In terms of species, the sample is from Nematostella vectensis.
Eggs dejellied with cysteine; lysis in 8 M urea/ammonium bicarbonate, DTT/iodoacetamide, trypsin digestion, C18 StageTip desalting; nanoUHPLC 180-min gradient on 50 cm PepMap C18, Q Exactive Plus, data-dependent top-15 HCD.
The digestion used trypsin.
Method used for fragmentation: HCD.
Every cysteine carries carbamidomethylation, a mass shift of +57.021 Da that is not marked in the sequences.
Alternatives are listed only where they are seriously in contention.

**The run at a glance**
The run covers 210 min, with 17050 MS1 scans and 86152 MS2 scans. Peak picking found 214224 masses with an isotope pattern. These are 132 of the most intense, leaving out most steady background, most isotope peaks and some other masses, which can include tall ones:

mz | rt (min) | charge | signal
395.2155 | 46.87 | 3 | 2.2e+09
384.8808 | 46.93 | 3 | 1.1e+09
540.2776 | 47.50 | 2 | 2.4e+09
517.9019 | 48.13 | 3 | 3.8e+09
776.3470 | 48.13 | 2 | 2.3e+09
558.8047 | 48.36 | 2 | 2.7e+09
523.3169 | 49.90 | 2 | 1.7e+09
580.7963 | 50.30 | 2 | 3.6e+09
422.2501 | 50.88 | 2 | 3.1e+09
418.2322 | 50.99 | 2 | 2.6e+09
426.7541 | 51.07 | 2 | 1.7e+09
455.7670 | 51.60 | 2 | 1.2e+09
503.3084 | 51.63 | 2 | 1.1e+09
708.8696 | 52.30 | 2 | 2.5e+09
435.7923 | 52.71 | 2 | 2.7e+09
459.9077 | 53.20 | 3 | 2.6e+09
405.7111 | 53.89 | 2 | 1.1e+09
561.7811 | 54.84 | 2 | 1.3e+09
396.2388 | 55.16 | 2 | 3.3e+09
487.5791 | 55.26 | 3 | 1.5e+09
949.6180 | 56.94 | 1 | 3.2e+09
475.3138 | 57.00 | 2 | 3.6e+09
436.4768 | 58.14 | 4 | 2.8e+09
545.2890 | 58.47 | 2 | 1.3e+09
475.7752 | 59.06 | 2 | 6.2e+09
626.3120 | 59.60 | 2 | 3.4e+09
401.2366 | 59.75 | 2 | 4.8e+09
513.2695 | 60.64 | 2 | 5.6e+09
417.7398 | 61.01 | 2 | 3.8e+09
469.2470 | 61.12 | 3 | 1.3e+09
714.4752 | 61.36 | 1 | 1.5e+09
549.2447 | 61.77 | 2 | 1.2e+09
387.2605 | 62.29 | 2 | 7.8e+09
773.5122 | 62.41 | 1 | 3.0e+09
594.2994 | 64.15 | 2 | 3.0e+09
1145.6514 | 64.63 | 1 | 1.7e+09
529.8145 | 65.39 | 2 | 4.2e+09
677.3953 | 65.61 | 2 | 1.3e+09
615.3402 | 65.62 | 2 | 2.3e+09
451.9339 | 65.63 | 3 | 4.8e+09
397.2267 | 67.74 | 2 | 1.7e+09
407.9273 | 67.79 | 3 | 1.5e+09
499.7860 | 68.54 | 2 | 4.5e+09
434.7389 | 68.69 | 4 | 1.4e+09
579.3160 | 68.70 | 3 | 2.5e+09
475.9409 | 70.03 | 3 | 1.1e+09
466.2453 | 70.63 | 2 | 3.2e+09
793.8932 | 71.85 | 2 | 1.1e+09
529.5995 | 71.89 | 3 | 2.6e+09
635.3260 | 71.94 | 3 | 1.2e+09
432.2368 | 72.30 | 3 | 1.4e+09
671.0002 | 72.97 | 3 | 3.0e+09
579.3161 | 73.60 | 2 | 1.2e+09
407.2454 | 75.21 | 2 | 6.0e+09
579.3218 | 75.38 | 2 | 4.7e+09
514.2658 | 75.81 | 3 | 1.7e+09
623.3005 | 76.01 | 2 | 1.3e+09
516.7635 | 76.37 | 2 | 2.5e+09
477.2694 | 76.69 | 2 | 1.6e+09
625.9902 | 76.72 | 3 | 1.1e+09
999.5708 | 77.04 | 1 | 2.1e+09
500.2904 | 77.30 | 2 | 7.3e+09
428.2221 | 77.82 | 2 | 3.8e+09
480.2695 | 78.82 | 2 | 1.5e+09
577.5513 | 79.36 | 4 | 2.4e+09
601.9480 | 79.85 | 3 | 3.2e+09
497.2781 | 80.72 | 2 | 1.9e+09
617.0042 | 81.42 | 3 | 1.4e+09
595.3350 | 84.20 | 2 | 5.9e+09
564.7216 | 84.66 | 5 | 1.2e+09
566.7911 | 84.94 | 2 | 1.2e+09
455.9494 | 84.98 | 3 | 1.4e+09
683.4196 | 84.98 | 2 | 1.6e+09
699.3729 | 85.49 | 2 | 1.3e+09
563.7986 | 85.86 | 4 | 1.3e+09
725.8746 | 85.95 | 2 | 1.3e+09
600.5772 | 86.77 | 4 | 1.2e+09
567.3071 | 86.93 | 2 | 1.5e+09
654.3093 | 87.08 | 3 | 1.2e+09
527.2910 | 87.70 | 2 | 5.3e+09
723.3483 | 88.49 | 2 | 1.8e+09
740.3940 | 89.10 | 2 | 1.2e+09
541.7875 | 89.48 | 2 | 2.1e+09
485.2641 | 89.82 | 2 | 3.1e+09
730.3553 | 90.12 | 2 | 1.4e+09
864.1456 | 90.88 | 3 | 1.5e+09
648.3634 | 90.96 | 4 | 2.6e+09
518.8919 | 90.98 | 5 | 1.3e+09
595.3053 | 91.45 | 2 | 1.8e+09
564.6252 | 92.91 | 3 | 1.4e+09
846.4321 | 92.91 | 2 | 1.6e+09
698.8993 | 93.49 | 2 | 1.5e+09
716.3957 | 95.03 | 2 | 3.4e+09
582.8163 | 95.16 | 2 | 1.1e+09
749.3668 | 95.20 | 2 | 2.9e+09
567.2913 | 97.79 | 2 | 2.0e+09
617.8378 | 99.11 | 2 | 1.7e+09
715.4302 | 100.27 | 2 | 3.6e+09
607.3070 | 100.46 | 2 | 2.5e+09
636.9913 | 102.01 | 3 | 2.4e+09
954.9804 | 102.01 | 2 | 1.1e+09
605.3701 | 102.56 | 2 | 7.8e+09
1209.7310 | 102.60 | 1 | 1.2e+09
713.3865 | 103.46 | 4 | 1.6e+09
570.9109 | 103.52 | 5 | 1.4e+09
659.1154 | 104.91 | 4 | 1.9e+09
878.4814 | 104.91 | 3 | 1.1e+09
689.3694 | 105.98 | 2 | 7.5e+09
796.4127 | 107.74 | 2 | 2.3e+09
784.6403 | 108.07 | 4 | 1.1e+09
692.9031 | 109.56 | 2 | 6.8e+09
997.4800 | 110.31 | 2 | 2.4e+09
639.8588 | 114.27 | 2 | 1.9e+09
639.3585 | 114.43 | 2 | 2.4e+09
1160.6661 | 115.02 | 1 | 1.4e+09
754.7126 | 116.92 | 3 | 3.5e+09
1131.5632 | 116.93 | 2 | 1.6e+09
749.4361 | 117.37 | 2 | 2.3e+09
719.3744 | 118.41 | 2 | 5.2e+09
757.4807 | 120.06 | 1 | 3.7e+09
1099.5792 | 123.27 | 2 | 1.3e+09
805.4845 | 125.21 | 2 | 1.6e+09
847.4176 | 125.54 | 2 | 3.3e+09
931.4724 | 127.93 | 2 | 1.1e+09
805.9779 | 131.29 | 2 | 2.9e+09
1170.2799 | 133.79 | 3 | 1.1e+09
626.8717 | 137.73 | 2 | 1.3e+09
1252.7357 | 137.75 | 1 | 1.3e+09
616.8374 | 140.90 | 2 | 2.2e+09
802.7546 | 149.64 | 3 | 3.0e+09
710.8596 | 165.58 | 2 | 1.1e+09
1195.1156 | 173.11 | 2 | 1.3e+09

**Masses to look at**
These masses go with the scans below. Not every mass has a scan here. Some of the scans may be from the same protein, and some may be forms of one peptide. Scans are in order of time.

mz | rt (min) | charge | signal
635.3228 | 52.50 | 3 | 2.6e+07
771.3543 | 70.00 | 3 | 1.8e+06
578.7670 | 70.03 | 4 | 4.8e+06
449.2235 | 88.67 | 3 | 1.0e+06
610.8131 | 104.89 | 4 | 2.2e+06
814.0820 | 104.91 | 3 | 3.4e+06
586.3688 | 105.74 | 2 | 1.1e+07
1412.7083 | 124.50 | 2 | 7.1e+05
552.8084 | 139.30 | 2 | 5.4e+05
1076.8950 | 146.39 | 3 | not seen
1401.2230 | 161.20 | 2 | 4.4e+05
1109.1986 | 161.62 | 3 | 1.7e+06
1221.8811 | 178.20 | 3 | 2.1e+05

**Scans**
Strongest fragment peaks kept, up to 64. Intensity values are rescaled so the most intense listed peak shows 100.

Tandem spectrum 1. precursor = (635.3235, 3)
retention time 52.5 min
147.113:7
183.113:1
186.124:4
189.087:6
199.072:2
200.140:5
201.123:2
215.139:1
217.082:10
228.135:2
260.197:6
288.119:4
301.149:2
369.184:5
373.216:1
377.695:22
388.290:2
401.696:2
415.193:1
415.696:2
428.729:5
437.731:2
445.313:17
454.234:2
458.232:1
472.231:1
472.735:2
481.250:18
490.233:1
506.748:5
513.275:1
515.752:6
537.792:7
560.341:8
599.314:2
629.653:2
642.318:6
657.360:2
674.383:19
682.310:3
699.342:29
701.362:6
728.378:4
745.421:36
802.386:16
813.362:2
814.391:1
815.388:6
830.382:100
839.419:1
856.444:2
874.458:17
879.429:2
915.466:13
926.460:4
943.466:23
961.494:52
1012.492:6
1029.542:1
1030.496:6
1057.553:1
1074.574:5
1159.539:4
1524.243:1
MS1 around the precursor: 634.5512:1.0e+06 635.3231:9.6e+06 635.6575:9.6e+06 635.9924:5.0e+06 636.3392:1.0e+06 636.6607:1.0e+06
Marked peaks: none
Possible sequences: none found

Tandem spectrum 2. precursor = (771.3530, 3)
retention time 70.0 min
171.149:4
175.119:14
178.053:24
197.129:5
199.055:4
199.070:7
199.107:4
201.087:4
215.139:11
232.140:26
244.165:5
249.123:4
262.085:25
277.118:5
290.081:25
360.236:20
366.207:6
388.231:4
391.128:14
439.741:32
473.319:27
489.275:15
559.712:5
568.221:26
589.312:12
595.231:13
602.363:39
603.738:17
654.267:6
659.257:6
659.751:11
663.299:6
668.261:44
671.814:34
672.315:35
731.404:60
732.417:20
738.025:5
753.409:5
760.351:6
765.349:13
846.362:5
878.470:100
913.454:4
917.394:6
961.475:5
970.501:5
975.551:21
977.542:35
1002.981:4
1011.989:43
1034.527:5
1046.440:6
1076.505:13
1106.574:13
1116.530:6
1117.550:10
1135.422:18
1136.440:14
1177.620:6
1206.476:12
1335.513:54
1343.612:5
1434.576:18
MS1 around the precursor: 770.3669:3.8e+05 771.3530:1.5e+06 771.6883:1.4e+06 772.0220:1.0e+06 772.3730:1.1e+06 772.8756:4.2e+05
Marked peaks: 175.12 = y1; 201.09 = internal-AE; 232.14 = y2; 249.12 = internal-FE-28; 262.09 = a2; 277.12 = internal-FE; 290.08 = b2; 360.24 = y3; 366.21 = y6^2; 391.13 = b3; 439.74 = y7^2; 473.32 = y4; 489.28 = y8^2; 559.71 = b9-17^2; 568.22 = b9^2; 589.31 = y10^2; 595.23 = b10-17^2; 602.36 = y5; 603.74 = b10^2; 659.26 = b11-18^2; 659.75 = b11-17^2; 668.26 = b11^2; 731.40 = y6; 765.35 = precursor-18^3; 878.47 = y7; 961.48 = y16^2; 977.54 = y8; 1002.98 = y17-18^2; 1011.99 = y17^2; 1076.51 = y18^2; 1106.57 = y9; 1135.42 = b9; 1177.62 = y10; 1206.48 = b10; 1335.51 = b11; 1434.58 = b12
Possible sequences:
  CETNTREEDAEVFEELKGR - 99%
From: ADF-H domain-containing protein (NEMVEDRAFT_v1g204136, A7RYT0)

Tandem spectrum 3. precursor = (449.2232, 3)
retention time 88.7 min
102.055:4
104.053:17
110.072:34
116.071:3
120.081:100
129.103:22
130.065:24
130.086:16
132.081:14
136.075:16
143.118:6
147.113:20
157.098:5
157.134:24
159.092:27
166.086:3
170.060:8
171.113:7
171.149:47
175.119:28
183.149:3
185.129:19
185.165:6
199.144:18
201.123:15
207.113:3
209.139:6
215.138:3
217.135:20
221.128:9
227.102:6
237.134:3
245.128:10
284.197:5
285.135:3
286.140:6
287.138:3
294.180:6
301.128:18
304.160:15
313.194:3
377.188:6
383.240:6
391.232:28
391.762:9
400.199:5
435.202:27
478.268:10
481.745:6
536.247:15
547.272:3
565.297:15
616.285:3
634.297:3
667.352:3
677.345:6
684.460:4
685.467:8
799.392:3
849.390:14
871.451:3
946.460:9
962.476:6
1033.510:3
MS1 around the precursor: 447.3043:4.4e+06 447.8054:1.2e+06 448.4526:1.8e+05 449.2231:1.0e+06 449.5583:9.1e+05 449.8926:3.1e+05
Marked peaks: 110.07 = immonium H; 120.08 = immonium F; 129.10 = y1-18; 130.09 = y1-17; 136.08 = immonium Y; 147.11 = y1; 245.13 = b2-18; 294.18 = y2; 391.23 = y3; 400.20 = b3; 478.27 = y4; 547.27 = b4; 565.30 = y5; 616.29 = b5-18; 634.30 = b5; 799.39 = y7; 946.46 = y8
Possible sequences:
  VYHFSFSSPFK - 99%
From: Decapping nuclease (NEMVEDRAFT_v1g221590, A7T2Z5)

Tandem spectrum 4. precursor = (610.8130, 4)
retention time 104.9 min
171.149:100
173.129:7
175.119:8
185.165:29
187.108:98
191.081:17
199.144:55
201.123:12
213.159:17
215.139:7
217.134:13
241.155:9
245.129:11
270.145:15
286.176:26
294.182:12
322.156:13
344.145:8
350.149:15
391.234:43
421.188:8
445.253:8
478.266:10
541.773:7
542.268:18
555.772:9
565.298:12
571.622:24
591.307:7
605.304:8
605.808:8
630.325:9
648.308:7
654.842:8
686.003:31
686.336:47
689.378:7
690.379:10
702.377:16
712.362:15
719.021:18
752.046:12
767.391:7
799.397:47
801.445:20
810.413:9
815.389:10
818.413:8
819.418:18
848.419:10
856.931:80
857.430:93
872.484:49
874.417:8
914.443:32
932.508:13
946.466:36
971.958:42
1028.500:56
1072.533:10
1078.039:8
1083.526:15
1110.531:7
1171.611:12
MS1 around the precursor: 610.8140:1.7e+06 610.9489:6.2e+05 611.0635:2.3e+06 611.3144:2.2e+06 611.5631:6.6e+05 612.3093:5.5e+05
Relative to scan 3, this peptide measures about 1094.58 Da heavier. The peaks in common include scan 3's y2, y3, y4, y5, y7 and y8.
Marked peaks: 171.15 = internal-VV-28; 185.17 = internal-VL-28; 187.11 = b2; 199.14 = internal-VV; 213.16 = internal-VL; 217.13 = internal-PF-28; 245.13 = internal-PF; 286.18 = b3; 294.18 = y2; 344.15 = internal-LDD; 391.23 = y3; 478.27 = y4; 542.27 = y9^2; 565.30 = y5; 571.62 = y14^3; 648.31 = y16^3; 686.00 = y17^3; 686.34 = y17^3 isotope; 712.36 = y6; 719.02 = y18^3; 752.05 = y19^3; 767.39 = internal-PNRVYH; 799.40 = y7; 848.42 = y14-17^2; 856.93 = y14^2; 857.43 = y14^2 isotope; 914.44 = y15^2; 946.47 = y8; 971.96 = y16^2; 1028.50 = y17^2; 1078.04 = y18^2; 1083.53 = y9
Possible sequences:
  SVVVLDDPNRVYHFSFSSPFK - 99%
From: Decapping nuclease (NEMVEDRAFT_v1g221590, A7T2Z5)

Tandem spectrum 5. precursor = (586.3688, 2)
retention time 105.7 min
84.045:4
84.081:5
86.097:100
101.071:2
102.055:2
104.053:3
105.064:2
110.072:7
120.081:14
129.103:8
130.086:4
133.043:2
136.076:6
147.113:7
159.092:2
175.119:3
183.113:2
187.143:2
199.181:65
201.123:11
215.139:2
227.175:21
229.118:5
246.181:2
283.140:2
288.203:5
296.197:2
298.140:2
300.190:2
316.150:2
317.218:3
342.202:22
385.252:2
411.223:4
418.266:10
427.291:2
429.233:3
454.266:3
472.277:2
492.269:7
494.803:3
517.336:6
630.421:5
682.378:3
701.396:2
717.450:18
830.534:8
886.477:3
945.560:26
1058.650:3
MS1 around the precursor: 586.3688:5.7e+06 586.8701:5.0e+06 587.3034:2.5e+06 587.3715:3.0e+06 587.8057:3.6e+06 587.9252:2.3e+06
Marked peaks: 84.08 = immonium K-17; 86.10 = immonium L/I; 129.10 = y1-18; 130.09 = y1-17; 147.11 = y1; 183.11 = internal-IS-18; 199.18 = a2; 201.12 = internal-IS; 227.18 = b2; 229.12 = internal-LD; 246.18 = y2; 298.14 = internal-DIS-18; 300.19 = y3-17; 316.15 = internal-DIS; 317.22 = y3; 342.20 = b3; 418.27 = y4; 429.23 = internal-LDIS; 517.34 = y5; 630.42 = y6; 717.45 = y7; 830.53 = y8; 945.56 = y9; 1058.65 = y10
Possible sequences:
  LLDISLVTAVK - 99%
From: Uncharacterized protein (NEMVEDRAFT_v1g243369, A7S7F4)

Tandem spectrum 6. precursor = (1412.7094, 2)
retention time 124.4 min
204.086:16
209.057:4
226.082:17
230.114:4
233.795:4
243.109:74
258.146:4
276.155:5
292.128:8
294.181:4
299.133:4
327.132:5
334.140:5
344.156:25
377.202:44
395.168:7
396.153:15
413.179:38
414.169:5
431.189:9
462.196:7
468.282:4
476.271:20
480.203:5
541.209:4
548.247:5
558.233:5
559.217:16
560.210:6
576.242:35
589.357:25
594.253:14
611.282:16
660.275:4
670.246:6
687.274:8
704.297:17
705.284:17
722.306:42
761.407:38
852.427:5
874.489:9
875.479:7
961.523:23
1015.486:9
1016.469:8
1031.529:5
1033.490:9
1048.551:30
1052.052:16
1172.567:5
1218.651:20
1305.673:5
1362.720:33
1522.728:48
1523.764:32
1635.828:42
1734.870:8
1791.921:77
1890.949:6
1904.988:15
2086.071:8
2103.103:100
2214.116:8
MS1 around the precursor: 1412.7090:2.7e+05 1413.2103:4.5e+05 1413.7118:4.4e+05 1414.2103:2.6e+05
Marked peaks: 226.08 = b2-17; 230.11 = internal-QT; 243.11 = b2; 258.15 = y2-18; 276.16 = y2; 292.13 = internal-YQ; 327.13 = b3-17; 344.16 = b3; 377.20 = y3; 413.18 = b4-18; 414.17 = b4-17; 431.19 = b4; 468.28 = internal-PTIGV; 476.27 = y4; 576.24 = b5-18; 589.36 = y5; 594.25 = b5; 704.30 = b6-18; 705.28 = b6-17; 722.31 = b6; 761.41 = y7; 874.49 = y8; 961.52 = y9; 1015.49 = b9-18; 1016.47 = b9-17; 1031.53 = y10-17; 1033.49 = b9; 1048.55 = y10; 1052.05 = y21^2; 1172.57 = b11-17; 1218.65 = y12; 1305.67 = y13; 1362.72 = y14; 1522.73 = y15; 1635.83 = y16; 1734.87 = y17; 1791.92 = y18; 1904.99 = y19; 2086.07 = y21-17; 2103.10 = y21; 2214.12 = y22-17
Possible sequences:
  NQTSYQPTIGVICGSGLSSLGDLVTEK - 99%
From: Purine nucleoside phosphorylase (NEMVEDRAFT_v1g207799, A7S700)

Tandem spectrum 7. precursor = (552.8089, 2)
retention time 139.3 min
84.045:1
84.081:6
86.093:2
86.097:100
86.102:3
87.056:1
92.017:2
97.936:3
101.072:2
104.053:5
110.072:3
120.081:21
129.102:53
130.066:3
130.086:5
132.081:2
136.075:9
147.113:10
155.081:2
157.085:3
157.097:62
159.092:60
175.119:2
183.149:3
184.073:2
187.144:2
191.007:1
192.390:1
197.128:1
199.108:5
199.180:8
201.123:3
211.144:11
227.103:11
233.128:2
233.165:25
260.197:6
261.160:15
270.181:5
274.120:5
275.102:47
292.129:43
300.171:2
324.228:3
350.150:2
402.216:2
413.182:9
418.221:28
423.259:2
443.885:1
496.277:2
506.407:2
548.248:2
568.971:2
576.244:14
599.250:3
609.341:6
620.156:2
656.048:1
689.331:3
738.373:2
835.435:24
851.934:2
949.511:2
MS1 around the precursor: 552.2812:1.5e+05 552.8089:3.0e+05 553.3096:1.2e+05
Marked peaks: 84.05 = immonium E-18; 84.08 = immonium K-17; 86.10 = immonium L/I; 129.10 = a1; 130.09 = y1-17; 136.08 = immonium Y; 147.11 = y1; 157.10 = b1; 159.09 = immonium W; 183.15 = internal-LP-28; 199.11 = internal-PE-28; 211.14 = internal-LP; 227.10 = internal-PE; 260.20 = y2; 270.18 = b2; 350.15 = internal-WY; 413.18 = internal-PEW; 418.22 = y6^2; 423.26 = y3; 496.28 = b4; 576.24 = internal-PEWY; 609.34 = y4; 689.33 = internal-PEWYI; 835.44 = y6
Possible sequences:
  [Carbamyl]-LLPEWYIK - 90%
From: Decapping nuclease (NEMVEDRAFT_v1g221590, A7T2Z5)

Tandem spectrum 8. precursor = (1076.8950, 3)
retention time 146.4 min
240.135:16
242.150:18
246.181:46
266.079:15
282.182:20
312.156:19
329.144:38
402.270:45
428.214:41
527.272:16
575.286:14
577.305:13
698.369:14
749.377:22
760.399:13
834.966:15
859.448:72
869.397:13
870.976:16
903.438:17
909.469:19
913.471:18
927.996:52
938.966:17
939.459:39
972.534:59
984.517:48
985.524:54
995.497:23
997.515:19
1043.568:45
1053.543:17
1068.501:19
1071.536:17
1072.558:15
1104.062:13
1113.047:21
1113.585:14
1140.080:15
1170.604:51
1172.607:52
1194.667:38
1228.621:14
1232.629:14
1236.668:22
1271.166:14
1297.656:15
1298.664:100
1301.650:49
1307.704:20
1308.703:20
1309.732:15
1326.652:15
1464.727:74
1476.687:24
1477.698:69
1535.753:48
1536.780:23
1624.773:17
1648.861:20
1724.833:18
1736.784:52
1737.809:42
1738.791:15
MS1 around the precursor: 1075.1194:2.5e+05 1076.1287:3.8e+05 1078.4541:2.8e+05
Marked peaks: 242.15 = internal-QI; 246.18 = y2; 282.18 = internal-PLA; 329.14 = internal-NDV; 402.27 = y4; 428.21 = internal-DQIA; 527.27 = b10-18^2; 698.37 = b13^2; 859.45 = y8; 913.47 = b8; 972.53 = y9; 984.52 = b9; 985.52 = b9 isotope; 1043.57 = y10; 1053.54 = b10-18; 1071.54 = b10; 1113.59 = y21-18^2; 1170.60 = b11; 1172.61 = y11; 1298.66 = b12; 1301.65 = y12; 1464.73 = y13; 1535.75 = y14
Possible sequences:
  LSAREDQIASVQPLALAYEEALNDVEGVVK picked at isotope +1 - 99%
From: Uncharacterized protein (NEMVEDRAFT_v1g221287, A7T2A4)

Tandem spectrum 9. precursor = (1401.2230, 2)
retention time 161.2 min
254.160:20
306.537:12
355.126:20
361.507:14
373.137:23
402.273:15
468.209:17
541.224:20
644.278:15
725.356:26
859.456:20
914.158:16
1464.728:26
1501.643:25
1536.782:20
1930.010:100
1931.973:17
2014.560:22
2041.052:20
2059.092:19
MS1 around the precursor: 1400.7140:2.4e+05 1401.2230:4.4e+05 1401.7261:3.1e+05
Marked peaks: 355.13 = b3-18; 373.14 = b3; 402.27 = y4; 468.21 = b4-18; 725.36 = b7-18; 859.46 = y8; 1464.73 = y13; 1930.01 = y18; 2041.05 = y19-17
Possible sequences:
  EDQIASVQPLALAYEEALNDVEGVVK picked at isotope +1 - 60%
  anything else - 40%
From: Uncharacterized protein (NEMVEDRAFT_v1g221287, A7T2A4), if the peptide is right

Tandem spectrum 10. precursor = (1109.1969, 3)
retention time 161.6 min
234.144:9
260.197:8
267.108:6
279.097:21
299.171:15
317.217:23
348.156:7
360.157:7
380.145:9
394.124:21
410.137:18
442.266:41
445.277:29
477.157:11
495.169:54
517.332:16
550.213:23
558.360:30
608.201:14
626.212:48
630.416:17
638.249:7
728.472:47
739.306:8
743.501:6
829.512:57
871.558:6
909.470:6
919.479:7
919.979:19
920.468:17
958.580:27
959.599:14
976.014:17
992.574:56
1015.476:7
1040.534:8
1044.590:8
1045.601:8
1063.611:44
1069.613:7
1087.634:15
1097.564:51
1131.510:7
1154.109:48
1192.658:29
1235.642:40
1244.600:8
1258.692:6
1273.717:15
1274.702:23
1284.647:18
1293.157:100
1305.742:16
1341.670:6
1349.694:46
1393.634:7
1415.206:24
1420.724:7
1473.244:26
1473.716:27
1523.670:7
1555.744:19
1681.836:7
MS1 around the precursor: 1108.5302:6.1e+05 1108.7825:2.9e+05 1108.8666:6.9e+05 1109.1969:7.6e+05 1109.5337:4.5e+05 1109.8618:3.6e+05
Marked peaks: 260.20 = y2; 279.10 = internal-DY; 299.17 = internal-IQG; 317.22 = y3; 360.16 = internal-DMI; 380.15 = b3; 394.12 = internal-DYD; 410.14 = internal-YDM; 445.28 = y4; 477.16 = b4-18; 495.17 = b4; 558.36 = y5; 608.20 = b5-18; 626.21 = b5; 728.47 = y7; 739.31 = b6; 829.51 = y8; 919.48 = y16^2; 919.98 = y16^2 isotope; 976.01 = y17^2; 992.57 = y9; 1040.53 = y18^2; 1045.60 = y10-18; 1063.61 = y10; 1097.56 = y19^2; 1154.11 = y20^2; 1192.66 = y11; 1235.64 = y21^2; 1284.65 = y22-17^2; 1293.16 = y22^2; 1305.74 = y12; 1349.69 = y23^2; 1415.21 = y24^2; 1523.67 = b26-18^2; 1681.84 = y15
Possible sequences:
  TDYDMIDYLNELRESCLEAYTGIIQGLK picked at isotope +2 - 99%
From: Importin N-terminal domain-containing protein (NEMVEDRAFT_v1g182805, A7RWP4)

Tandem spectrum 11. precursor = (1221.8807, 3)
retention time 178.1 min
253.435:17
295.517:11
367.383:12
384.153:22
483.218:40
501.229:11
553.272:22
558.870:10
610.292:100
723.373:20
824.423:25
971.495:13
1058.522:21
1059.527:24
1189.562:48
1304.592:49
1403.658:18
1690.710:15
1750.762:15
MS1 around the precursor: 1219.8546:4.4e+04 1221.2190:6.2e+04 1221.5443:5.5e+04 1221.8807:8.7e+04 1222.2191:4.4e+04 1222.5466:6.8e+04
Marked peaks: 384.15 = b4-18; 483.22 = b5-18; 501.23 = b5; 553.27 = y5; 610.29 = y6; 723.37 = y7; 824.42 = y8; 971.50 = y9; 1058.52 = y10; 1059.53 = y10 isotope; 1189.56 = y11; 1304.59 = y12; 1403.66 = y13
Possible sequences:
  DAQSVISTFESLCCSVQNTMVDMSFTLGGSSFR picked at isotope +2 - 60%
  DAQSVISTFESLCCSVQN[Deamidated]TMVDMSFTLGGSSFR picked at isotope +1 - 30%
Deamidation and a 13C precursor both add about 1 Da.
From: Uncharacterized protein (NEMVEDRAFT_v1g243369, A7S7F4)

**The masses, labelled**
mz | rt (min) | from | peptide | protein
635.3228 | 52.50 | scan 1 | unknown | -
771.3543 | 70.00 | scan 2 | CETNTREEDAEVFEELKGR | ADF-H domain-containing protein (A7RYT0)
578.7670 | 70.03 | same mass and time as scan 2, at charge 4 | CETNTREEDAEVFEELKGR | ADF-H domain-containing protein (A7RYT0)
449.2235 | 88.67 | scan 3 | VYHFSFSSPFK | Decapping nuclease (A7T2Z5)
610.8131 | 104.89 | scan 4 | SVVVLDDPNRVYHFSFSSPFK | Decapping nuclease (A7T2Z5)
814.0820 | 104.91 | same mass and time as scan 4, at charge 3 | SVVVLDDPNRVYHFSFSSPFK | Decapping nuclease (A7T2Z5)
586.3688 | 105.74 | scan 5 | LLDISLVTAVK | Uncharacterized protein (A7S7F4)
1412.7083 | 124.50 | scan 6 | NQTSYQPTIGVICGSGLSSLGDLVTEK | Purine nucleoside phosphorylase (A7S700)
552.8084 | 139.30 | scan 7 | [Carbamyl]-LLPEWYIK | Decapping nuclease (A7T2Z5)
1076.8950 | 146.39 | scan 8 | LSAREDQIASVQPLALAYEEALNDVEGVVK picked at isotope +1 | Uncharacterized protein (A7T2A4)
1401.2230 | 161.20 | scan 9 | EDQIASVQPLALAYEEALNDVEGVVK picked at isotope +1 (uncertain) | Uncharacterized protein (A7T2A4), if the peptide is right
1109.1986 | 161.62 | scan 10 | TDYDMIDYLNELRESCLEAYTGIIQGLK picked at isotope +2 | Importin N-terminal domain-containing protein (A7RWP4)
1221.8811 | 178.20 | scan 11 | DAQSVISTFESLCCSVQNTMVDMSFTLGGSSFR picked at isotope +2 (uncertain) | Uncharacterized protein (A7S7F4)

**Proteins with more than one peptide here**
- Scans 3, 4 and 7: 3 peptides of Decapping nuclease (NEMVEDRAFT_v1g221590, A7T2Z5). These scans cover residues 99-119 and 133-140 of its 149 residues.
- Scans 5 and 11: 2 peptides of Uncharacterized protein (NEMVEDRAFT_v1g243369, A7S7F4). These scans cover residues 132-175 of its 329 residues.